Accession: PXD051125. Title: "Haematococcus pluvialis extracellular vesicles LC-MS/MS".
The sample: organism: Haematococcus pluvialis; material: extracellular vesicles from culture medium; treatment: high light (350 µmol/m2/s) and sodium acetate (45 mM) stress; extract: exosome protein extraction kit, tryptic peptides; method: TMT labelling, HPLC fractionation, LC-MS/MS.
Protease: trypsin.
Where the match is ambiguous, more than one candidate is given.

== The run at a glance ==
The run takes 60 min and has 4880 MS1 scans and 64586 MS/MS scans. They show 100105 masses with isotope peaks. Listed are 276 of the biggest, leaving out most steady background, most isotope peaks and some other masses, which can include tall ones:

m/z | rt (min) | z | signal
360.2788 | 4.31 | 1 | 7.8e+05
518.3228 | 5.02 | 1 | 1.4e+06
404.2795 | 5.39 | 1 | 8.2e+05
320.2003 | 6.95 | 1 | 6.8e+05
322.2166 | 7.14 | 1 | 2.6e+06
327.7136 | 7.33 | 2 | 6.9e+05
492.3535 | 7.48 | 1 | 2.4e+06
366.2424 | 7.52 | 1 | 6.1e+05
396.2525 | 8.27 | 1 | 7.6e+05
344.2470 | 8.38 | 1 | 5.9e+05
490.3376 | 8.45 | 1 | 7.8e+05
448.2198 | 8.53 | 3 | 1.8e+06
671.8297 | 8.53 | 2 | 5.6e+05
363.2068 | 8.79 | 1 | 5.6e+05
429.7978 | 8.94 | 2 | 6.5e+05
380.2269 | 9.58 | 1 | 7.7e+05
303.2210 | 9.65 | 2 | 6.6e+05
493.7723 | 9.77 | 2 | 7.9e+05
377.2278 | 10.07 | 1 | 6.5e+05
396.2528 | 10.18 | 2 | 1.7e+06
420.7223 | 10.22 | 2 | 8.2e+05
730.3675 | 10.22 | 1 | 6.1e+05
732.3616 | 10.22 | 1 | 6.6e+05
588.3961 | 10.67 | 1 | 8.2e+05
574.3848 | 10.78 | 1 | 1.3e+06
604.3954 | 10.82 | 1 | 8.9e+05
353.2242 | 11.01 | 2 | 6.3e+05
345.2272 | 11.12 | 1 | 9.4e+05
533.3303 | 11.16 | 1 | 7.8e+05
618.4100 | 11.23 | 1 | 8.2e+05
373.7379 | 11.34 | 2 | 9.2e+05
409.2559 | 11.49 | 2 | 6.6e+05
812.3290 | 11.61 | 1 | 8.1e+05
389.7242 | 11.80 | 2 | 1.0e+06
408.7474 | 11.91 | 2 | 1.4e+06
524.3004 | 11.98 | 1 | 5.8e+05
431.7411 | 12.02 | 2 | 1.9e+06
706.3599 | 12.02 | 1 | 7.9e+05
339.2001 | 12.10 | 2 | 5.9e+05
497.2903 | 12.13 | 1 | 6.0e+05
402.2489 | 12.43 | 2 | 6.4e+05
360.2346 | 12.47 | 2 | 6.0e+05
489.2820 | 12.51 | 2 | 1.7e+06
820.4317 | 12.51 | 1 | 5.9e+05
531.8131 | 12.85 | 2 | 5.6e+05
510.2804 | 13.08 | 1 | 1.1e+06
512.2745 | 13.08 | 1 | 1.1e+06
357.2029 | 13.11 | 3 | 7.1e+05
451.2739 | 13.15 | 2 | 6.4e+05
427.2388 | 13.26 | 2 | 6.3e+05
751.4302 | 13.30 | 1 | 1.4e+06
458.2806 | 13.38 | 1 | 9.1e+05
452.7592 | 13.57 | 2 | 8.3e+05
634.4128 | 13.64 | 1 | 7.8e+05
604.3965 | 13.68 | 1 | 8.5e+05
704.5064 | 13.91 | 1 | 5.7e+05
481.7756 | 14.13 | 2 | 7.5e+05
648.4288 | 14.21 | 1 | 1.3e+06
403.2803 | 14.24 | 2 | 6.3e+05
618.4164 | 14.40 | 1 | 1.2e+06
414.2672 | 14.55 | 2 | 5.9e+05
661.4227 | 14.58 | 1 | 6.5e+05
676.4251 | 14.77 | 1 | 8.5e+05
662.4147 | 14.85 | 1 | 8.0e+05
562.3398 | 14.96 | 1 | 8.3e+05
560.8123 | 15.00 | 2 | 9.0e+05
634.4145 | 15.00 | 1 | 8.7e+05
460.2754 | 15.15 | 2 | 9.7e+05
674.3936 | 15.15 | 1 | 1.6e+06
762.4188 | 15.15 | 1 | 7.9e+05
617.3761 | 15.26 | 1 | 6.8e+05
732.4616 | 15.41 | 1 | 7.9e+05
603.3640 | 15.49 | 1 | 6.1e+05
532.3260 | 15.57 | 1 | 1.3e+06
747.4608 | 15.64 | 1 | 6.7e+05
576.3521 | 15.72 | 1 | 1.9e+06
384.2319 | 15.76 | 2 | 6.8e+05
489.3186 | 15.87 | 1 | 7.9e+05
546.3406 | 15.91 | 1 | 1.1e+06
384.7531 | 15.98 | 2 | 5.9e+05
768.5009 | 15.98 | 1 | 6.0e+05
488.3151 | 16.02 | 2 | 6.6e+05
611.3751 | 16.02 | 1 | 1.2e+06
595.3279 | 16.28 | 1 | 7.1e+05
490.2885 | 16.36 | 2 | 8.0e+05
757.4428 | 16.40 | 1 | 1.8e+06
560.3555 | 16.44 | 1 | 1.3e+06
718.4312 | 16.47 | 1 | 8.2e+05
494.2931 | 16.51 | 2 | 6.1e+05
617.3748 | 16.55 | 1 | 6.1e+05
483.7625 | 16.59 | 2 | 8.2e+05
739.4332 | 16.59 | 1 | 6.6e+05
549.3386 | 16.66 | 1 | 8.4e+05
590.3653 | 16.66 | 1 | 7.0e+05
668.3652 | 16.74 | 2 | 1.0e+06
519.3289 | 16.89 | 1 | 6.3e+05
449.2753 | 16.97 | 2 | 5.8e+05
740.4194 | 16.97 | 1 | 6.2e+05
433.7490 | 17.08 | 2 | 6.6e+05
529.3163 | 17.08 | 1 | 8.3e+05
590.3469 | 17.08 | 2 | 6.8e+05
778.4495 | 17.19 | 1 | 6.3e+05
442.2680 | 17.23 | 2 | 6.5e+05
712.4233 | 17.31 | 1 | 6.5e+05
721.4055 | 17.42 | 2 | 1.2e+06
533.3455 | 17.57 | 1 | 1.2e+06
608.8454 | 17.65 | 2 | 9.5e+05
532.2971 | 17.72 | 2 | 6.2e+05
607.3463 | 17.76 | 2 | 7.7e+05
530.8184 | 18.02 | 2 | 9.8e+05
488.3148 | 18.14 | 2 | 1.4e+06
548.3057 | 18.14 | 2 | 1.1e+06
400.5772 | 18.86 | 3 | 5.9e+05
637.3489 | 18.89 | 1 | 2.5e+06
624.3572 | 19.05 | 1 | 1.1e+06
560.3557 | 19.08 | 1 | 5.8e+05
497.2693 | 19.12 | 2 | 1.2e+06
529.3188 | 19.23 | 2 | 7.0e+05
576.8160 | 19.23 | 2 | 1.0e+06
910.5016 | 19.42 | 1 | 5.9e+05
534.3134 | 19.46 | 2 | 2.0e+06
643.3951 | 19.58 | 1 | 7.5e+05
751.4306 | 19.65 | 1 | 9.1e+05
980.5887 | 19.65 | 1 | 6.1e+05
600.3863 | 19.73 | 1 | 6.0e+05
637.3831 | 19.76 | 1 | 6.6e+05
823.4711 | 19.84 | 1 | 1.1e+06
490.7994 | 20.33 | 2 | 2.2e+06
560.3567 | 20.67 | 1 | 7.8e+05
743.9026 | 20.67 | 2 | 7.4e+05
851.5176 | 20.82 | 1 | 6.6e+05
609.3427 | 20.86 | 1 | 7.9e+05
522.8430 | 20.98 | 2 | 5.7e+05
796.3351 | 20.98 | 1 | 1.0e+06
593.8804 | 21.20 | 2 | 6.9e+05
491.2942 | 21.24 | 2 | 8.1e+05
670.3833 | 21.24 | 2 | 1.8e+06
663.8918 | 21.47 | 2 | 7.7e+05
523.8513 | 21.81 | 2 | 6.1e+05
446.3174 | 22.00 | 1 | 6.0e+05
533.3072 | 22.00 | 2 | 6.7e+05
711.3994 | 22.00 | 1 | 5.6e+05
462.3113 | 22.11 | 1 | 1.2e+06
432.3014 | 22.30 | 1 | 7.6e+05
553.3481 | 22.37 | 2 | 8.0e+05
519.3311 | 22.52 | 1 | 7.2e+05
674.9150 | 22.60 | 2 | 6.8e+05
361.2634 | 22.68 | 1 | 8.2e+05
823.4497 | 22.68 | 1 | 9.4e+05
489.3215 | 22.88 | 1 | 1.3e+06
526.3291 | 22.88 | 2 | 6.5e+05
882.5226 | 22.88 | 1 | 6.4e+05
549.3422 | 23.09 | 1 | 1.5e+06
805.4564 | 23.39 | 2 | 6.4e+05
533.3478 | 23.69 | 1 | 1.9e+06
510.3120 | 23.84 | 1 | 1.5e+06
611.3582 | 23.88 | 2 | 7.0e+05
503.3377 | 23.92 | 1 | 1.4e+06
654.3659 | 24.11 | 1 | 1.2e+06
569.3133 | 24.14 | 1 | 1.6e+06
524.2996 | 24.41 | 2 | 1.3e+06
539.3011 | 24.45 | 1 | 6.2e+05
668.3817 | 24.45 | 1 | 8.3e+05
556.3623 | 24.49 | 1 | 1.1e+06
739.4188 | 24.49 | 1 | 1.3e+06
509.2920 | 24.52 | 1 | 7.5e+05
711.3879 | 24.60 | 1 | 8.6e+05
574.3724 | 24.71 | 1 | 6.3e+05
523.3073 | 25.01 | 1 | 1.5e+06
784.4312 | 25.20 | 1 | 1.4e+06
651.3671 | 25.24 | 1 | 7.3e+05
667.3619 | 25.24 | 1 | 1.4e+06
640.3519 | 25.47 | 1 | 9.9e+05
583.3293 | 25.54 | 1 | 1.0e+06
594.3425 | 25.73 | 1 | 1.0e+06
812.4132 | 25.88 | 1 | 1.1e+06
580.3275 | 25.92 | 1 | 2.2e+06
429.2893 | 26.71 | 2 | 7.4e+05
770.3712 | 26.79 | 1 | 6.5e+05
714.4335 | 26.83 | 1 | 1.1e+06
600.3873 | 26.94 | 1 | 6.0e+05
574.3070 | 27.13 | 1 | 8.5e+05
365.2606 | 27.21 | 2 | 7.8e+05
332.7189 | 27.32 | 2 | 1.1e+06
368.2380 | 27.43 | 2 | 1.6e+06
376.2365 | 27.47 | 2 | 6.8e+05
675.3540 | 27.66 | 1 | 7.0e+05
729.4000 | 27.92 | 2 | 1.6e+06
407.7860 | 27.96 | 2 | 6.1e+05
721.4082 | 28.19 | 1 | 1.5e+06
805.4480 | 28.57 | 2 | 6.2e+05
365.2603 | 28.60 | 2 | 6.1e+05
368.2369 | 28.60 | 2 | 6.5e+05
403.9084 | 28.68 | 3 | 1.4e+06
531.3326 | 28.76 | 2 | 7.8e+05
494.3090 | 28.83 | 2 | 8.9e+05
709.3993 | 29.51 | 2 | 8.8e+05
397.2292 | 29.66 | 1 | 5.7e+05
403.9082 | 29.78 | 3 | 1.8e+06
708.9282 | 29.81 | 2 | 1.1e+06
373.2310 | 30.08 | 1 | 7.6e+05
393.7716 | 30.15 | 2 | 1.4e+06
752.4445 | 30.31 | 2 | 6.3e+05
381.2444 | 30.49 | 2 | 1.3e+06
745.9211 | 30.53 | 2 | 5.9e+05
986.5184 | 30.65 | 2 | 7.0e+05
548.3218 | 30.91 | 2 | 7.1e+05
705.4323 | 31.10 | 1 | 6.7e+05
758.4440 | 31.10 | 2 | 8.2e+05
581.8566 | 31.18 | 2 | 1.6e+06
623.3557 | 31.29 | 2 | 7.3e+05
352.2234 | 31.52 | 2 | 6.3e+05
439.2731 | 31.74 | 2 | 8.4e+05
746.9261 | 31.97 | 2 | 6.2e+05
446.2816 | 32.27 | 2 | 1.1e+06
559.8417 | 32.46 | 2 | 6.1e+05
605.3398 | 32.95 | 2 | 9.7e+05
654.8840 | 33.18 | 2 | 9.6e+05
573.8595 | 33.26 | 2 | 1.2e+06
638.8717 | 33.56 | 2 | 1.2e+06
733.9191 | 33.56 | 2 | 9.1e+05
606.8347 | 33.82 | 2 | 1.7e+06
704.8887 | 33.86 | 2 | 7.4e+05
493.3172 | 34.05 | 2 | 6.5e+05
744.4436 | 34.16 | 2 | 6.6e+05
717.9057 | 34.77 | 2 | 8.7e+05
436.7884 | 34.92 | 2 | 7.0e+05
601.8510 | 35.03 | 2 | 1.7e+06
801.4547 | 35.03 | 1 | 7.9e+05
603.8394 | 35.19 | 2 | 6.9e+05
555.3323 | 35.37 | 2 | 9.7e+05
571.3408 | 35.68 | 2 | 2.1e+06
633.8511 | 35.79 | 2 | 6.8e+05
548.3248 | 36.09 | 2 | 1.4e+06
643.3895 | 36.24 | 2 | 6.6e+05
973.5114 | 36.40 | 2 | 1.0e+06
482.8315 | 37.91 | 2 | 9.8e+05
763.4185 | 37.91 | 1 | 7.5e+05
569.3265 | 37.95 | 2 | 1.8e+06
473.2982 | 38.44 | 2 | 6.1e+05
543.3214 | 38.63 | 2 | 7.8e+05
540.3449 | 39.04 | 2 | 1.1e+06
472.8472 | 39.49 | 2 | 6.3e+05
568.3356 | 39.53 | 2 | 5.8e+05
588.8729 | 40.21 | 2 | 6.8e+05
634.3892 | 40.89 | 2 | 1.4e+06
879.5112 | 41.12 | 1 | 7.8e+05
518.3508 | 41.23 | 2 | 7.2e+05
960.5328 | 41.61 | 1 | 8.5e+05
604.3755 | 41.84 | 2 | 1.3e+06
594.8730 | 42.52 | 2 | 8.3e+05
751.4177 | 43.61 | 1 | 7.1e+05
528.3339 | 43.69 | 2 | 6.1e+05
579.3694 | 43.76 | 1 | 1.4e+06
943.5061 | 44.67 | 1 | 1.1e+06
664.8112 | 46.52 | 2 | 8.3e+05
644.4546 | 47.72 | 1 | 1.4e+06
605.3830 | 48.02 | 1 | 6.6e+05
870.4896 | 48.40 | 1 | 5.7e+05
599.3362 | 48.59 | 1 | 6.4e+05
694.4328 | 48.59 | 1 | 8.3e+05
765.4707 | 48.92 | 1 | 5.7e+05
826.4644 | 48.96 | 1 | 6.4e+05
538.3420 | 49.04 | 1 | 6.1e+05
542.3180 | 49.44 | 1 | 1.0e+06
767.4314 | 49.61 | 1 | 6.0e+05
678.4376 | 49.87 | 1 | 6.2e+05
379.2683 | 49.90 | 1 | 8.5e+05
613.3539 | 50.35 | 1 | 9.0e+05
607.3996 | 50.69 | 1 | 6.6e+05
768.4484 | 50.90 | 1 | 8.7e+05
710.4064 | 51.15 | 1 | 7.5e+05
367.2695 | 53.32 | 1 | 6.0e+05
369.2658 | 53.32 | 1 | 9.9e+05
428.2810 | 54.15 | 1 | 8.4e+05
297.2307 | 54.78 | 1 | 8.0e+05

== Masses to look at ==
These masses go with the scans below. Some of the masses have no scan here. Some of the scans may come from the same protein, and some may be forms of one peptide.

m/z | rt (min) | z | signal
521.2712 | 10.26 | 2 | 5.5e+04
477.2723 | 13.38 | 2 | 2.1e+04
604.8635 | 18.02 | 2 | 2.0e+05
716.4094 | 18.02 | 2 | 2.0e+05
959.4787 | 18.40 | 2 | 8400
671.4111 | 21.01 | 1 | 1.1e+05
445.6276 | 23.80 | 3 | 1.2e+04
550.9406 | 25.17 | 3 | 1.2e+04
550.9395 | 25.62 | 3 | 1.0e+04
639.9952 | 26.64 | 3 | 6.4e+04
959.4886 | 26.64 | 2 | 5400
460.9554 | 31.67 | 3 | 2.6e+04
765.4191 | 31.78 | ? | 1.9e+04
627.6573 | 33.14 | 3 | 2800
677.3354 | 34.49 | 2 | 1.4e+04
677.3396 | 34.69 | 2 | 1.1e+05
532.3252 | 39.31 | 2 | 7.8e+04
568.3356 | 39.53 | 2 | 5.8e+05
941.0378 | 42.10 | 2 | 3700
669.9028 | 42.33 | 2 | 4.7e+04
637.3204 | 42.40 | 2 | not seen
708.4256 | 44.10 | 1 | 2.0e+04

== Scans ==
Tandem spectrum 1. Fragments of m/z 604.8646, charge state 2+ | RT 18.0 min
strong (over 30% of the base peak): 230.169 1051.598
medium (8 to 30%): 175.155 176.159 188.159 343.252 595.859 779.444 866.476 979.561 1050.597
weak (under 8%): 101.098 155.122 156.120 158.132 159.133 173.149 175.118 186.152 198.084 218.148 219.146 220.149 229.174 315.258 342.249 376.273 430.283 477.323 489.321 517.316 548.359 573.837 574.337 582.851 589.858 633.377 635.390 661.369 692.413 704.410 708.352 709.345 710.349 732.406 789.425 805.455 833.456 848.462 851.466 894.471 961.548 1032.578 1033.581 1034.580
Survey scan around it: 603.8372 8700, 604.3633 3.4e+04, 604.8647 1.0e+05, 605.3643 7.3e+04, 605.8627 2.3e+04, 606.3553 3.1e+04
Best candidate: [TMT6plex]-ISSGSATK[TMT6plex], 99%
Fragment annotation: 230.17 [intact tag], 315.26 [a1], 343.25 [b1], 376.27 [y1], 430.28 [b2], 477.32 [y2], 489.32 [a3], 517.32 [b3], 548.36 [y3], 574.34 [b4], 595.86 [precursor-H2O++], 633.38 [a5], 635.39 [y4], 661.37 [b5], 692.41 [y5], 704.41 [a6], 732.41 [b6], 779.44 [y6], 805.46 [a7], 833.46 [b7], 848.46 [y7-H2O], 866.48 [y7]

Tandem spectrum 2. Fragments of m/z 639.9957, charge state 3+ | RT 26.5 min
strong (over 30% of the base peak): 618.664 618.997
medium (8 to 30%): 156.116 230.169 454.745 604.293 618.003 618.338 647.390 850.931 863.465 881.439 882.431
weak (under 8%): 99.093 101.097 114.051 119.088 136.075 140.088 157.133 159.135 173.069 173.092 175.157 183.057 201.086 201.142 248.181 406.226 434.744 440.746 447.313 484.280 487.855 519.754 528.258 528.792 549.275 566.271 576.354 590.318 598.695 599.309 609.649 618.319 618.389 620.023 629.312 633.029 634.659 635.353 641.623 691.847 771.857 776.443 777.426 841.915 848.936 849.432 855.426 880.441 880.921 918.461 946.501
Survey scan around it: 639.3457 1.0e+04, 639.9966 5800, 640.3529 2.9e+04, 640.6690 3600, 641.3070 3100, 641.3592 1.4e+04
Best candidate: [TMT6plex]-YFRPDM[Oxidation]SEAEAK[TMT6plex], 90%
Fragment annotation: 136.08 [imm Y], 230.17 [intact tag], 447.31 [y2], 454.75 [b5++], 519.75 [b6-NH3++], 528.26 [b6++], 576.35 [y3], 618.66 [precursor-CH4SO+++], 619.00 [precursor-CH4SO+++ 13C], 647.39 [y4], 771.86 [b11++], 863.47 [y6], 946.50 [y7-CH4SO]

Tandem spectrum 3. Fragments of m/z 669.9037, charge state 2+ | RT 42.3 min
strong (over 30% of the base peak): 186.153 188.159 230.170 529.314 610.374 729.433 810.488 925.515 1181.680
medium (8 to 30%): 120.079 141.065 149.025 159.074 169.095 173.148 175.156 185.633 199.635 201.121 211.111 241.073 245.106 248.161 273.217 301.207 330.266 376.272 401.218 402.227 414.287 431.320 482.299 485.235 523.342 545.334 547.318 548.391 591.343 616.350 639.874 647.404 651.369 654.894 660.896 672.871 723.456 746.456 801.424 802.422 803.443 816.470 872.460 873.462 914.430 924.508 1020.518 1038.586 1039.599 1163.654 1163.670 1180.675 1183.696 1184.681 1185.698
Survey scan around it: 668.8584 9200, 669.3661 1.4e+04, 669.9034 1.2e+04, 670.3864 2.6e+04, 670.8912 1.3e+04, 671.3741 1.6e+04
Best candidate: [TMT6plex]-ALDSISFK[TMT6plex], 99%
Fragment annotation: 120.08 [imm F], 230.17 [intact tag], 273.22 [a1], 301.21 [b1], 376.27 [y1], 414.29 [b2], 523.34 [y2], 529.31 [b3], 610.37 [y3], 616.35 [b4], 660.90 [precursor-H2O++], 723.46 [y4], 729.43 [b5], 810.49 [y5], 816.47 [b6], 925.52 [y6], 1038.59 [y7]

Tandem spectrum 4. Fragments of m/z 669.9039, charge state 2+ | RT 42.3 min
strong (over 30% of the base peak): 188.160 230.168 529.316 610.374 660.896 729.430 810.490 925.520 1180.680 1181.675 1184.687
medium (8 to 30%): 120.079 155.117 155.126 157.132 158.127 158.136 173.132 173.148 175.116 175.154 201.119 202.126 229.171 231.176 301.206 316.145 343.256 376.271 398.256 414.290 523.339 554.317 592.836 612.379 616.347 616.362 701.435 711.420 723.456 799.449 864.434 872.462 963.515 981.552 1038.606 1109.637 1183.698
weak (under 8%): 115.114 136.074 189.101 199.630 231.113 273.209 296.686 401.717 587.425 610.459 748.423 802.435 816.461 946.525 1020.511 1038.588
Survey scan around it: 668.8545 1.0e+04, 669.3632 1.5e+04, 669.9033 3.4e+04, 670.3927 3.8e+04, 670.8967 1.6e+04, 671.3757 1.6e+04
The same precursor as scan 3 and at about the same time. Shared peaks include that scan's b6, y1, y2, y3, y4, y5, y6 and y7.
Best candidate: [TMT6plex]-ALDSISFK[TMT6plex], 99%
Fragment annotation: 120.08 [imm F], 230.17 [intact tag], 273.21 [a1], 301.21 [b1], 376.27 [y1], 414.29 [b2], 523.34 [y2], 529.32 [b3], 610.37 [y3], 616.35 [b4], 660.90 [precursor-H2O++], 701.44 [a5], 711.42 [b5-H2O], 723.46 [y4], 729.43 [b5], 810.49 [y5], 816.46 [b6], 925.52 [y6], 1038.61 [y7]

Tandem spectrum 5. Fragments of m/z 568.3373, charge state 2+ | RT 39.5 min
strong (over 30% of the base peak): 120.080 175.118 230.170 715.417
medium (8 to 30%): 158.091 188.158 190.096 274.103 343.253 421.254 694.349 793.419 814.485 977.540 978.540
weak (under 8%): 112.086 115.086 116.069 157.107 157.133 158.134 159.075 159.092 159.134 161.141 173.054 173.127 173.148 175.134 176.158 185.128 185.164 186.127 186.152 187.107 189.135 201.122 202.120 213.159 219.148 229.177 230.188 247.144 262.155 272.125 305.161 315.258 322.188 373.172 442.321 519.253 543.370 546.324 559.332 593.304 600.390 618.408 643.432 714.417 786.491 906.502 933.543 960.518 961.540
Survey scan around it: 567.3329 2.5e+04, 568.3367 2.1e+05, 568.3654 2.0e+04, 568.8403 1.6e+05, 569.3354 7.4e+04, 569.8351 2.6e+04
Best candidate: [TMT6plex]-LVTGDVFR, 99%
Fragment annotation: 112.09 [imm R-NH3], 120.08 [imm F], 157.11 [y1-H2O], 158.09 [y1-NH3], 159.08 [TG internal], 173.05 [GD internal], 173.13 [VT-CO internal], 175.12 [y1], 201.12 [VT internal], 219.15 [VF-CO internal], 230.17 [intact tag], 247.14 [VF internal], 272.13 [GDV internal], 274.10 [TGD internal], 305.16 [y2-NH3], 315.26 [a1], 322.19 [y2], 343.25 [b1], 373.17 [VTGD internal], 421.25 [y3], 442.32 [b2], 519.25 [y4-NH3], 543.37 [b3], 559.33 [precursor-H2O++], 593.30 [y5], 600.39 [b4], 694.35 [y6], 715.42 [b5], 786.49 [a6], 793.42 [y7], 814.49 [b6]

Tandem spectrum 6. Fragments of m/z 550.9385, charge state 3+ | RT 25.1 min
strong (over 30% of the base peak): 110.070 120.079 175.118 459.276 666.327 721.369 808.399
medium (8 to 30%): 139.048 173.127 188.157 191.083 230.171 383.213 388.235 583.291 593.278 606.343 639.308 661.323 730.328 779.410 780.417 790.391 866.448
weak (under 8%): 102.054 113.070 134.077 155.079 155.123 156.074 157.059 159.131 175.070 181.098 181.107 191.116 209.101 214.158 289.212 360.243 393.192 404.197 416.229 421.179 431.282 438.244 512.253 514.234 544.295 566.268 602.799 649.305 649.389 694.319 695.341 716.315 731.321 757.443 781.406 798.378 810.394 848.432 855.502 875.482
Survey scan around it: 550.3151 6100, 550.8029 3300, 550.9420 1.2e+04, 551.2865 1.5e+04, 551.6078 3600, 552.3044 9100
Best candidate: [TMT6plex]-SAAFDSIM[Oxidation]AEHAR, 99%
Fragment annotation: 102.05 [imm E], 110.07 [imm H], 120.08 [imm F], 175.12 [y1], 181.11 [HA-CO internal], 209.10 [HA internal], 230.17 [intact tag], 360.24 [a2], 383.21 [y3], 388.24 [b2], 431.28 [a3], 459.28 [b3], 512.25 [y4], 514.23 [y9-H2O++], 566.27 [y5-NH3], 583.29 [y5], 606.34 [b4], 666.33 [y6-CH4SO], 694.32 [b11-H2O++], 721.37 [b5], 730.33 [y6], 779.41 [y7-CH4SO], 790.39 [b6-H2O], 808.40 [b6], 866.45 [y8-CH4SO]

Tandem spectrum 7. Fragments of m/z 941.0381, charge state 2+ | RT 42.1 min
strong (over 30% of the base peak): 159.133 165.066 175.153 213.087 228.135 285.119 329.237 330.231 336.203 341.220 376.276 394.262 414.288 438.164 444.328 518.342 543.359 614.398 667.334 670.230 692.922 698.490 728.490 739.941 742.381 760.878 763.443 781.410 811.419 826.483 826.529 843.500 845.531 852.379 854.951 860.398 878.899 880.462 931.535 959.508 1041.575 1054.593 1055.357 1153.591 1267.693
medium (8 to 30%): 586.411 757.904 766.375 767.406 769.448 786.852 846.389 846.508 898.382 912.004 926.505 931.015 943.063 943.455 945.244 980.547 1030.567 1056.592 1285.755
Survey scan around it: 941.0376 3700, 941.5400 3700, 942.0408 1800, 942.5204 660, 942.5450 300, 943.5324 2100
Best candidate: [TMT6plex]-VLTAPDPDDPLAAK[TMT6plex], 99%
Fragment annotation: 329.24 [b1], 376.28 [y1], 518.34 [y3], 586.41 [a4], 614.40 [b4], 728.49 [y5], 826.48 [b6], 843.50 [y6], 1153.59 [b9], 1267.69 [y10]

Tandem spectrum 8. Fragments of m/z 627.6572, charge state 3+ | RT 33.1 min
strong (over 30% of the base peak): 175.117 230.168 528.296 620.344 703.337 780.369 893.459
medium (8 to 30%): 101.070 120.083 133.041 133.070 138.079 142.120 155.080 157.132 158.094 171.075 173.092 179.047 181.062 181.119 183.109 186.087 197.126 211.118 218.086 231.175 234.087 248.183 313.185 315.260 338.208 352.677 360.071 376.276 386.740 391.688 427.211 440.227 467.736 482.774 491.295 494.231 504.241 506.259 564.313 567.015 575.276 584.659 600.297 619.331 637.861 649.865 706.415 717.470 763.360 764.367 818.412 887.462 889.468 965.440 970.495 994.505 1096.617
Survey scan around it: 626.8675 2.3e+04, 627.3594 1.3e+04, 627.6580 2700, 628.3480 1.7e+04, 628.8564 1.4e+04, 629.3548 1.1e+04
Best candidate: [TMT6plex]-NC[Carbamidomethyl]AQLATLC[Carbamidomethyl]EDK[TMT6plex], 99%
Fragment annotation: 101.07 [imm Q], 133.04 [imm C(cam)], 230.17 [intact tag], 313.19 [AQL internal], 376.28 [y1], 491.30 [y2], 504.24 [b2], 575.28 [b3], 620.34 [y3], 703.34 [b4], 763.36 [y4-NH3], 780.37 [y4], 887.46 [b6], 893.46 [y5], 970.50 [b7-H2O], 994.51 [y6]

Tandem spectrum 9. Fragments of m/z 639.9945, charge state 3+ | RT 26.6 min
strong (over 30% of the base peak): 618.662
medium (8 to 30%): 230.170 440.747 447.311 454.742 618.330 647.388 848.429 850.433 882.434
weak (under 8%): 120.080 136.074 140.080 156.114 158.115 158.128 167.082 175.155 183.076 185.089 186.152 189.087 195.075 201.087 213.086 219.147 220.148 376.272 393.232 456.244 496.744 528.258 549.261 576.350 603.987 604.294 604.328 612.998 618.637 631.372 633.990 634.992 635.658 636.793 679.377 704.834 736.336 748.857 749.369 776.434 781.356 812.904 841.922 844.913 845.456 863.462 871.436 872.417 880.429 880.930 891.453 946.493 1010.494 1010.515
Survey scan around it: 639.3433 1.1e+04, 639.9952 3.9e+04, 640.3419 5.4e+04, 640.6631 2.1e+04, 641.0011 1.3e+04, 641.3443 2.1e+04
The same precursor as scan 2 and at about the same time. Recurring here: scan 2's b5++, b6++, y2, y3, y4 and y6.
Best candidate: [TMT6plex]-YFRPDM[Oxidation]SEAEAK[TMT6plex], 99%
Fragment annotation: 120.08 [imm F], 136.07 [imm Y], 230.17 [intact tag], 376.27 [y1], 393.23 [b1], 447.31 [y2], 454.74 [b5++], 496.74 [y7-H2O++], 528.26 [b6++], 576.35 [y3], 618.66 [precursor-CH4SO+++], 633.99 [precursor-H2O+++], 647.39 [y4], 679.38 [b3-NH3], 736.34 [b10++], 776.43 [y5], 845.46 [y6-H2O], 863.46 [y6], 891.45 [b5-NH3], 946.49 [y7-CH4SO], 1010.49 [y7]

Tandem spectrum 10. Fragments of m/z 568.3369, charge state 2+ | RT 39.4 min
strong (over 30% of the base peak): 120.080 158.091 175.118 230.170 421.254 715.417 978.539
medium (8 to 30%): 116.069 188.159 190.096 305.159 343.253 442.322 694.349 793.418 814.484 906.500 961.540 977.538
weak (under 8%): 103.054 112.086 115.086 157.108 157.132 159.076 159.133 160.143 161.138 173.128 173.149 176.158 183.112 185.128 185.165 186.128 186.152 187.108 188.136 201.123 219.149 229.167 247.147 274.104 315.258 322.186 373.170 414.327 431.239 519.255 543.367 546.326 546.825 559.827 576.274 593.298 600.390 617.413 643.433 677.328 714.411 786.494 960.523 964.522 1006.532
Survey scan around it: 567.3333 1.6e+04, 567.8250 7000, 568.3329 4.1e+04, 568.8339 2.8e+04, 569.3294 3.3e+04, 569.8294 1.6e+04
The same precursor as scan 5 and at about the same time. Recurring here: that scan's b5, b6, y1, y2, y3, y5, y6 and y7.
Best candidate: [TMT6plex]-LVTGDVFR, 99%
Fragment annotation: 112.09 [imm R-NH3], 120.08 [imm F], 157.11 [y1-H2O], 158.09 [y1-NH3], 159.08 [TG internal], 173.13 [VT-CO internal], 175.12 [y1], 183.11 [VT-H2O internal], 201.12 [VT internal], 230.17 [intact tag], 274.10 [TGD internal], 305.16 [y2-NH3], 315.26 [a1], 322.19 [y2], 343.25 [b1], 373.17 [VTGD internal], 414.33 [a2], 421.25 [y3], 442.32 [b2], 519.26 [y4-NH3], 543.37 [b3], 559.83 [precursor-NH3++], 576.27 [y5-NH3], 593.30 [y5], 600.39 [b4], 677.33 [y6-NH3], 694.35 [y6], 715.42 [b5], 786.49 [a6], 793.42 [y7], 814.48 [b6]

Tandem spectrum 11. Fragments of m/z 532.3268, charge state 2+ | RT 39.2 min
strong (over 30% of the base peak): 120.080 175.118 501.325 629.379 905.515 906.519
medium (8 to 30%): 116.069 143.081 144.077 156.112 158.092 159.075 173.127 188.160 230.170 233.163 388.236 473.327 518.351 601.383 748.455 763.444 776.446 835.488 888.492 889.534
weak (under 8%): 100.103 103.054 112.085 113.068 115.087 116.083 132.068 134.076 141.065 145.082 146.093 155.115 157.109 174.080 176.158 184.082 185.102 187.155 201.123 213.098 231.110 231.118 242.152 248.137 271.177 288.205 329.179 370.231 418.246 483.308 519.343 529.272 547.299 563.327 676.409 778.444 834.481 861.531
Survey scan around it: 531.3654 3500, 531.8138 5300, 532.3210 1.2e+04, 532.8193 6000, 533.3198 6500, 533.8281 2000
Best candidate: [TMT6plex]-ASLQFLR, 99%
Fragment annotation: 112.09 [imm R-NH3], 120.08 [imm F], 157.11 [y1-H2O], 158.09 [y1-NH3], 173.13 [SL-CO internal], 175.12 [y1], 201.12 [SL internal], 230.17 [intact tag], 271.18 [y2-NH3], 288.21 [y2], 329.18 [SLQ internal], 370.23 [b2-H2O], 388.24 [b2], 418.25 [y3-NH3], 473.33 [a3], 483.31 [b3-H2O], 501.33 [b3], 563.33 [y4], 601.38 [a4], 629.38 [b4], 676.41 [y5], 748.46 [a5], 763.44 [y6], 776.45 [b5], 861.53 [a6], 889.53 [b6]

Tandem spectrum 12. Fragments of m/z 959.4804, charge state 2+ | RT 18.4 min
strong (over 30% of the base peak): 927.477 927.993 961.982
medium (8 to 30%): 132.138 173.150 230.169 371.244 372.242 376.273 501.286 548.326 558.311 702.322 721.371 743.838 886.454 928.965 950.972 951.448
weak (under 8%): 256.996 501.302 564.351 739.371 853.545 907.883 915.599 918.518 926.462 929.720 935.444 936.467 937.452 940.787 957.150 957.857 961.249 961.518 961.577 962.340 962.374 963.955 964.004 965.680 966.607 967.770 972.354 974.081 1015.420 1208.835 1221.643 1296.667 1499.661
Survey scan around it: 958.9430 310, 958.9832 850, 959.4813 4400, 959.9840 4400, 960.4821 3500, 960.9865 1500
Best candidate: [TMT6plex]-AAEGYSQPSM[Oxidation]SSTK[TMT6plex], 80% or something unlisted, 20%
Fragment annotation: 230.17 [intact tag], 372.24 [b2], 376.27 [y1], 501.29 [b3], 558.31 [b4], 564.35 [y3], 721.37 [b5], 936.47 [b7], 950.97 [precursor-NH3++], 1296.67 [y10-CH4SO]

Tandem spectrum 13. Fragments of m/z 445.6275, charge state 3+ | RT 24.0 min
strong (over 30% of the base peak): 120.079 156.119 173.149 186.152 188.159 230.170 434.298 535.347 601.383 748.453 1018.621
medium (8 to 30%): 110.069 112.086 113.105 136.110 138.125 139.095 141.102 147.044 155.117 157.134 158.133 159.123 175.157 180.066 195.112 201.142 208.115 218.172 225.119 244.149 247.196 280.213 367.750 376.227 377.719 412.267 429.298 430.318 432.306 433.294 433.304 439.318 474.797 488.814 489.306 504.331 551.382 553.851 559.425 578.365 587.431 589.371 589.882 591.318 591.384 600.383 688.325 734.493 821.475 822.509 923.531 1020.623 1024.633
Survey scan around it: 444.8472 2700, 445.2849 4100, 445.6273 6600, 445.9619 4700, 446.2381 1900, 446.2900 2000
Best candidate: unassigned

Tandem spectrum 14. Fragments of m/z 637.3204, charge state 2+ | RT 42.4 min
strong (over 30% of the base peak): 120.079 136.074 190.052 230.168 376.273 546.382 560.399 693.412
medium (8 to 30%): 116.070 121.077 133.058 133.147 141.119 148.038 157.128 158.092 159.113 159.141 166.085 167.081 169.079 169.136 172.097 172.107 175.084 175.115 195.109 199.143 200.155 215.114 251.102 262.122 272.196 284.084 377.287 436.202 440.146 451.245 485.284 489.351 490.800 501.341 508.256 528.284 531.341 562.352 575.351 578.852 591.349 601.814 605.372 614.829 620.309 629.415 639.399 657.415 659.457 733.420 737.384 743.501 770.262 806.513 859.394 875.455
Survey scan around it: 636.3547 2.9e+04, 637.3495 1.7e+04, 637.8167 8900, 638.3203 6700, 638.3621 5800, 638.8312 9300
Best candidate: [Acetyl]-M[Oxidation]DYLM[Oxidation]GIK[TMT6plex], 95%
Fragment annotation: 136.07 [imm Y], 190.05 [b1], 230.17 [intact tag], 376.27 [y1], 440.15 [a3], 485.28 [y6++], 489.35 [y2], 546.38 [y3], 629.42 [y4-CH4SO], 693.41 [y4]

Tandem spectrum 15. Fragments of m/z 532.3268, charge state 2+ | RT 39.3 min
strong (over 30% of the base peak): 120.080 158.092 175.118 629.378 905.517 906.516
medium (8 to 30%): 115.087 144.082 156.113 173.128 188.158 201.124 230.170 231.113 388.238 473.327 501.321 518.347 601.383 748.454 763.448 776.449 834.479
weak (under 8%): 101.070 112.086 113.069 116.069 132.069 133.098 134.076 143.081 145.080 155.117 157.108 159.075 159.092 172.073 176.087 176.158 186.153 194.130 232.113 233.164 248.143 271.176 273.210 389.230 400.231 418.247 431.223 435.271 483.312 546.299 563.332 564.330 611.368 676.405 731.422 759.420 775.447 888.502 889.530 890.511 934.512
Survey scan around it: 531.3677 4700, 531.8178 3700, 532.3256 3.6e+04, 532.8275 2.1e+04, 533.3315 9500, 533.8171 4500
The same precursor as scan 11 and at about the same time. Recurring here: scan 11's b3, b4, b5, b6, y1, y4, y5 and y6.
Best candidate: [TMT6plex]-ASLQFLR, 99%
Fragment annotation: 101.07 [imm Q], 112.09 [imm R-NH3], 120.08 [imm F], 157.11 [y1-H2O], 158.09 [y1-NH3], 173.13 [SL-CO internal], 175.12 [y1], 201.12 [SL internal], 230.17 [intact tag], 271.18 [y2-NH3], 273.21 [a1], 388.24 [b2], 418.25 [y3-NH3], 435.27 [y3], 473.33 [a3], 483.31 [b3-H2O], 501.32 [b3], 546.30 [y4-NH3], 563.33 [y4], 601.38 [a4], 611.37 [b4-H2O], 629.38 [b4], 676.41 [y5], 748.45 [a5], 759.42 [b5-NH3], 763.45 [y6], 776.45 [b5], 889.53 [b6]

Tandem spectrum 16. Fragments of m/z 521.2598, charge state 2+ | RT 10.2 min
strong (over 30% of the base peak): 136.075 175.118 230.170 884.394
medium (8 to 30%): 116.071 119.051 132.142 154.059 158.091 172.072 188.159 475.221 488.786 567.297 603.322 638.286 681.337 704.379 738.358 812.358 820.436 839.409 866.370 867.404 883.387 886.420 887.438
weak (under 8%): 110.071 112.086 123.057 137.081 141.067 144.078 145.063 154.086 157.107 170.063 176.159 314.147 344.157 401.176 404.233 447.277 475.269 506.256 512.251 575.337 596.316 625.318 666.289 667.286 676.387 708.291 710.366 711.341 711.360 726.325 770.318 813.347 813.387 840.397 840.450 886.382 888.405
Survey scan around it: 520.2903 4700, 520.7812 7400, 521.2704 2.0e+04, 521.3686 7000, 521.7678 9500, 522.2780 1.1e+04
Best candidate: [TMT6plex]-SSYGGGER, 95%
Fragment annotation: 112.09 [imm R-NH3], 136.08 [imm Y], 157.11 [y1-H2O], 158.09 [y1-NH3], 172.07 [GGG internal], 175.12 [y1], 230.17 [intact tag], 344.16 [y3-NH3], 401.18 [y4-NH3], 404.23 [b2], 475.22 [y5], 512.25 [precursor-H2O++], 567.30 [b3], 638.29 [y6], 681.34 [b5], 708.29 [y7-NH3], 710.37 [a6], 738.36 [b6], 839.41 [a7], 867.40 [b7]

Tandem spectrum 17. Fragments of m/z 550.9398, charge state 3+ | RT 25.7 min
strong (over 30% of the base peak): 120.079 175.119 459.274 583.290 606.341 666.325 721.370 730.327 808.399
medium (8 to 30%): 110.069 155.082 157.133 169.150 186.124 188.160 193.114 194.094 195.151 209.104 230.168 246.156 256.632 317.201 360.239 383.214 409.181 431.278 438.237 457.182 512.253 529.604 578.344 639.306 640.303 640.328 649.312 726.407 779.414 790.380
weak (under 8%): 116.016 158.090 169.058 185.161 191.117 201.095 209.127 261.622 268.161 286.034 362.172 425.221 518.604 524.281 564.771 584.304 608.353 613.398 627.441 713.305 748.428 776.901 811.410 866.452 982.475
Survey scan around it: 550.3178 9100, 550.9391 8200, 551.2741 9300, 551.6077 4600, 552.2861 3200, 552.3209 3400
Same precursor as scan 6. Shared peaks include that scan's b4, b5, b6, y1, y3, y4, y5 and y6.
Best candidate: [TMT6plex]-SAAFDSIM[Oxidation]AEHAR, 99%
Fragment annotation: 110.07 [imm H], 120.08 [imm F], 158.09 [y1-NH3], 175.12 [y1], 209.10 [HA internal], 230.17 [intact tag], 246.16 [y2], 256.63 [y4++], 317.20 [b1], 360.24 [a2], 383.21 [y3], 409.18 [AEHA internal], 431.28 [a3], 459.27 [b3], 512.25 [y4], 529.60 [precursor-CH4SO+++], 578.34 [a4], 583.29 [y5], 606.34 [b4], 666.33 [y6-CH4SO], 713.31 [y6-NH3], 721.37 [b5], 730.33 [y6], 779.41 [y7-CH4SO], 808.40 [b6]

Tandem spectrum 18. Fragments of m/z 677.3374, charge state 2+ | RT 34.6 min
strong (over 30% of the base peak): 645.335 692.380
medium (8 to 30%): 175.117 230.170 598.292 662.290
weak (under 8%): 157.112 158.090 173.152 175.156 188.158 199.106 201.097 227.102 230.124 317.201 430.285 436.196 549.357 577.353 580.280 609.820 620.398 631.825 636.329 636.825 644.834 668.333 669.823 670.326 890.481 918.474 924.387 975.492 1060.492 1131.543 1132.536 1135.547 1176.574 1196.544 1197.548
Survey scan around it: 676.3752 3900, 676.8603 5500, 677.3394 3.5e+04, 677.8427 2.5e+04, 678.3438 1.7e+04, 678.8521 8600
Best candidate: [TMT6plex]-SLFDPEGGM[Oxidation]R, 99%
Fragment annotation: 158.09 [y1-NH3], 175.12 [y1], 230.17 [intact tag], 317.20 [b1], 430.29 [b2], 436.20 [y4], 549.36 [a3], 577.35 [b3], 598.29 [y6-CH4SO], 645.34 [precursor-CH4SO++], 662.29 [y6], 668.33 [precursor-H2O++], 692.38 [b4], 890.48 [a6], 918.47 [b6], 924.39 [y8], 975.49 [b7]

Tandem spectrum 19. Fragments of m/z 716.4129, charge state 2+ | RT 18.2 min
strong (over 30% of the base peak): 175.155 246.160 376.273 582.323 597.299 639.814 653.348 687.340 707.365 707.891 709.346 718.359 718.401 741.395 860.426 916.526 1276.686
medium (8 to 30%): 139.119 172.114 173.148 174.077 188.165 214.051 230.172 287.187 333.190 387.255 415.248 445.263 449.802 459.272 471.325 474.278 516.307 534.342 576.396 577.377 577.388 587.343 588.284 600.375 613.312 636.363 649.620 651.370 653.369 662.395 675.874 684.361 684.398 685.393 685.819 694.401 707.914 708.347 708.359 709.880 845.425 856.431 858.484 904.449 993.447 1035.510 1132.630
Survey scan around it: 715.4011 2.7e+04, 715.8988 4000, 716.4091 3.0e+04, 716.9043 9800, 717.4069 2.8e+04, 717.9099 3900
Best candidate: [TMT6plex]-GQTPQDVTK[TMT6plex], 55% or something unlisted, 45%
Fragment annotation: 287.19 [b1], 376.27 [y1], 387.26 [a2], 415.25 [b2], 516.31 [b3], 576.40 [y3], 707.89 [precursor-NH3++], 741.40 [b5], 856.43 [b6], 916.53 [y6]

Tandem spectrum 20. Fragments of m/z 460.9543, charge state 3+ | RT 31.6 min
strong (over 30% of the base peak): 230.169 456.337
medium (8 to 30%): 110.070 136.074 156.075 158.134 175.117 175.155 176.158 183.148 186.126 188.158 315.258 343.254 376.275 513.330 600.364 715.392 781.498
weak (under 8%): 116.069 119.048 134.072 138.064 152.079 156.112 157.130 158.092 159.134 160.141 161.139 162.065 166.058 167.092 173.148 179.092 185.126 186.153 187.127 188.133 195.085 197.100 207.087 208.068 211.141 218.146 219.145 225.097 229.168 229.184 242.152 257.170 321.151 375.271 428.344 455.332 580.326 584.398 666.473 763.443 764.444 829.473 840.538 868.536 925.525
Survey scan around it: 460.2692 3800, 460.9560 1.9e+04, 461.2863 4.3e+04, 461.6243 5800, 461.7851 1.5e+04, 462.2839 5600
Best candidate: [TMT6plex]-IIPIDSHK[TMT6plex], 90%
Fragment annotation: 110.07 [imm H], 230.17 [intact tag], 257.17 [y2++], 315.26 [a1], 343.25 [b1], 376.28 [y1], 428.34 [a2], 456.34 [b2], 513.33 [y2], 600.36 [y3], 666.47 [b4], 715.39 [y4], 781.50 [b5], 840.54 [a6], 868.54 [b6], 925.53 [y6]

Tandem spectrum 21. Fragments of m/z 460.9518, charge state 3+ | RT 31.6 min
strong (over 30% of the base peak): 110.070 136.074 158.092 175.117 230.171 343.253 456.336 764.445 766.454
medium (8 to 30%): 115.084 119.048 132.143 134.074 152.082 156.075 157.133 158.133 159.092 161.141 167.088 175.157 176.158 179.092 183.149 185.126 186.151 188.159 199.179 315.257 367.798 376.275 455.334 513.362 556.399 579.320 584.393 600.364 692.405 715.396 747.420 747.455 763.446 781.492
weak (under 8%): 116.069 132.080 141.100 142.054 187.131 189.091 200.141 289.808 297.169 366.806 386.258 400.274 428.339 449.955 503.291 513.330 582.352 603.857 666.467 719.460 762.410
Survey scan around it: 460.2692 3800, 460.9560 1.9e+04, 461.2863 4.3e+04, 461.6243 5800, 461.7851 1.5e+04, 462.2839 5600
The same precursor as scan 20 and at about the same time. Recurring here: scan 20's b1, b2, b4, b5, y1, y2, y3 and y4.
Best candidate: [TMT6plex]-IIPIDSHK[TMT6plex], 90%
Fragment annotation: 110.07 [imm H], 230.17 [intact tag], 315.26 [a1], 343.25 [b1], 376.28 [y1], 428.34 [a2], 456.34 [b2], 503.29 [b7++], 513.33 [y2], 582.35 [y3-H2O], 600.36 [y3], 666.47 [b4], 715.40 [y4], 781.49 [b5]

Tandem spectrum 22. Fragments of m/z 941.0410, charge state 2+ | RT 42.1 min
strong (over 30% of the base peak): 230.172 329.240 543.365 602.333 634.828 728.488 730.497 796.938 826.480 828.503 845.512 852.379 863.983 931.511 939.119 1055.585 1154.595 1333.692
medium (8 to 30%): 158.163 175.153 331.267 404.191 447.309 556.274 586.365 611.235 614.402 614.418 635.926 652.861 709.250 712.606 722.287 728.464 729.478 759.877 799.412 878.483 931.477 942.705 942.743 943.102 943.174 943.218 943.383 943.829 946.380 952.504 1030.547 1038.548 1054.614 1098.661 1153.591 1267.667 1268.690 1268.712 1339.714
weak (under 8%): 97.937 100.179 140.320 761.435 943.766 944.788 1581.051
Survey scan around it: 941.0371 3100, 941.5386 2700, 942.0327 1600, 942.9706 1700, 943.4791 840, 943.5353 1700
Same precursor as scan 7 and at about the same time. Recurring here: scan 7's b1, b4, b6, b9, y5 and y10.
Best candidate: [TMT6plex]-VLTAPDPDDPLAAK[TMT6plex], 99%
Fragment annotation: 329.24 [b1], 447.31 [y2], 543.37 [b3], 614.40 [b4], 728.49 [y5], 826.48 [b6], 1038.55 [b8], 1055.59 [y8], 1153.59 [b9], 1267.67 [y10]

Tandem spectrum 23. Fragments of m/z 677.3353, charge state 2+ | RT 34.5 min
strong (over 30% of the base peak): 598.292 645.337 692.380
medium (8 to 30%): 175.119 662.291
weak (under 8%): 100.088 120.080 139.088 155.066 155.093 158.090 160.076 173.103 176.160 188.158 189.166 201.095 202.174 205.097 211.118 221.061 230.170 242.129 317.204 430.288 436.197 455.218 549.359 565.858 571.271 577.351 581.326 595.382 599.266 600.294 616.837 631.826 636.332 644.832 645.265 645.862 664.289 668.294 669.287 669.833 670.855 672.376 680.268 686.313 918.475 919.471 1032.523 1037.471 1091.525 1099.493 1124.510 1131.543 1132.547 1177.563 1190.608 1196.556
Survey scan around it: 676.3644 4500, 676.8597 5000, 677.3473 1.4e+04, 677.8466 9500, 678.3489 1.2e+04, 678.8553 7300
The same precursor as scan 18 and at about the same time. Shared peaks include that scan's b1, b2, b3, b4, b6, y1, y4 and y6.
Best candidate: [TMT6plex]-SLFDPEGGM[Oxidation]R, 99%
Fragment annotation: 120.08 [imm F], 158.09 [y1-NH3], 175.12 [y1], 230.17 [intact tag], 317.20 [b1], 430.29 [b2], 436.20 [y4], 549.36 [a3], 577.35 [b3], 598.29 [y6-CH4SO], 645.27 [y6-NH3], 645.34 [precursor-CH4SO++], 662.29 [y6], 692.38 [b4], 918.48 [b6], 919.47 [b6 13C], 1032.52 [b8], 1037.47 [y9]

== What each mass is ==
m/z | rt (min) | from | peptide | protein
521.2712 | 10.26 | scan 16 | [TMT6plex]-SSYGGGER | Ribonucleoprotein, chloroplastic (A0A699ZE66)
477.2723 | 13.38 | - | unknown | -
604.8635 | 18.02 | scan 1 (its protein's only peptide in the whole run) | [TMT6plex]-ISSGSATK[TMT6plex] | Translocon-associated protein subunit beta (A0A699Z540) (rests on one peptide)
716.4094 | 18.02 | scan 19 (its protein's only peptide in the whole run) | [TMT6plex]-GQTPQDVTK[TMT6plex] (uncertain) | Ankyrin repeat protein (A0A699YAP5), if the peptide is right (rests on one peptide)
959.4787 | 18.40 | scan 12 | [TMT6plex]-AAEGYSQPSM[Oxidation]SSTK[TMT6plex] (uncertain) | Ribonucleoprotein, chloroplastic (A0A699ZE66), if the peptide is right
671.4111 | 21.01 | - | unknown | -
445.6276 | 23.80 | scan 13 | unknown | -
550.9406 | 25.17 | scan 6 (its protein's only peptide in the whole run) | [TMT6plex]-SAAFDSIM[Oxidation]AEHAR | Alba domain-containing protein (A0A699Z5C6) (rests on one peptide)
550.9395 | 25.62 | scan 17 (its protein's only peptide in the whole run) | [TMT6plex]-SAAFDSIM[Oxidation]AEHAR | Alba domain-containing protein (A0A699Z5C6) (rests on one peptide)
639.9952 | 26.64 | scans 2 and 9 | [TMT6plex]-YFRPDM[Oxidation]SEAEAK[TMT6plex] | proteasome endopeptidase complex (A0A699YSS4)
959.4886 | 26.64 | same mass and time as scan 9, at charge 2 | [TMT6plex]-YFRPDM[Oxidation]SEAEAK[TMT6plex] | proteasome endopeptidase complex (A0A699YSS4)
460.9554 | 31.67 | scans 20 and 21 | [TMT6plex]-IIPIDSHK[TMT6plex] | Proteasome subunit beta (A0A699Z1Z8)
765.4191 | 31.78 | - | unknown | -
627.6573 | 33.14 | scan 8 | [TMT6plex]-NC[Carbamidomethyl]AQLATLC[Carbamidomethyl]EDK[TMT6plex] | ABC transporter domain-containing protein (A0A6A0A3C8)
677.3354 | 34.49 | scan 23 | [TMT6plex]-SLFDPEGGM[Oxidation]R | 9,9'-di-cis-zeta-carotene desaturase (A0A699ZQQ3)
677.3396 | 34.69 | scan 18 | [TMT6plex]-SLFDPEGGM[Oxidation]R | 9,9'-di-cis-zeta-carotene desaturase (A0A699ZQQ3)
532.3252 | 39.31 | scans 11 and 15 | [TMT6plex]-ASLQFLR | ABC transporter domain-containing protein (A0A6A0A3C8)
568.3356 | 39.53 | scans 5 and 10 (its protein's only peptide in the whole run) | [TMT6plex]-LVTGDVFR | Transmembrane 9 superfamily member (A0A699ZC85) (rests on one peptide)
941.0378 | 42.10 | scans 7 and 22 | [TMT6plex]-VLTAPDPDDPLAAK[TMT6plex] | proteasome endopeptidase complex (A0A699YSS4)
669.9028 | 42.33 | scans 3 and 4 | [TMT6plex]-ALDSISFK[TMT6plex] | 9,9'-di-cis-zeta-carotene desaturase (A0A699ZQQ3)
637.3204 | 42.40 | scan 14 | [Acetyl]-M[Oxidation]DYLM[Oxidation]GIK[TMT6plex] | Proteasome subunit beta (A0A699Z1Z8)
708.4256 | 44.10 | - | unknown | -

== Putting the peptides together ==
- Scans 2, 7, 9 and 22: 2 peptides of proteasome endopeptidase complex (HaLaN_05076, A0A699YSS4, Haematococcus lacustris). These scans cover residues 170-181 and 455-468 of its 499 residues.
- Scans 3, 4, 18 and 23: 2 peptides of 9,9'-di-cis-zeta-carotene desaturase (HaLaN_15035, A0A699ZQQ3, Haematococcus lacustris). These scans cover residues 166-175 and 179-186 of its 581 residues.
- Scans 8, 11 and 15: 2 peptides of ABC transporter domain-containing protein (HaLaN_24415, A0A6A0A3C8, Haematococcus lacustris). These scans cover residues 106-112 and 320-331 of its 595 residues.
- Scans 14, 20 and 21: 2 peptides of Proteasome subunit beta (HaLaN_12409, A0A699Z1Z8, Haematococcus lacustris). These scans cover residues 1-8 and 35-42 of its 193 residues.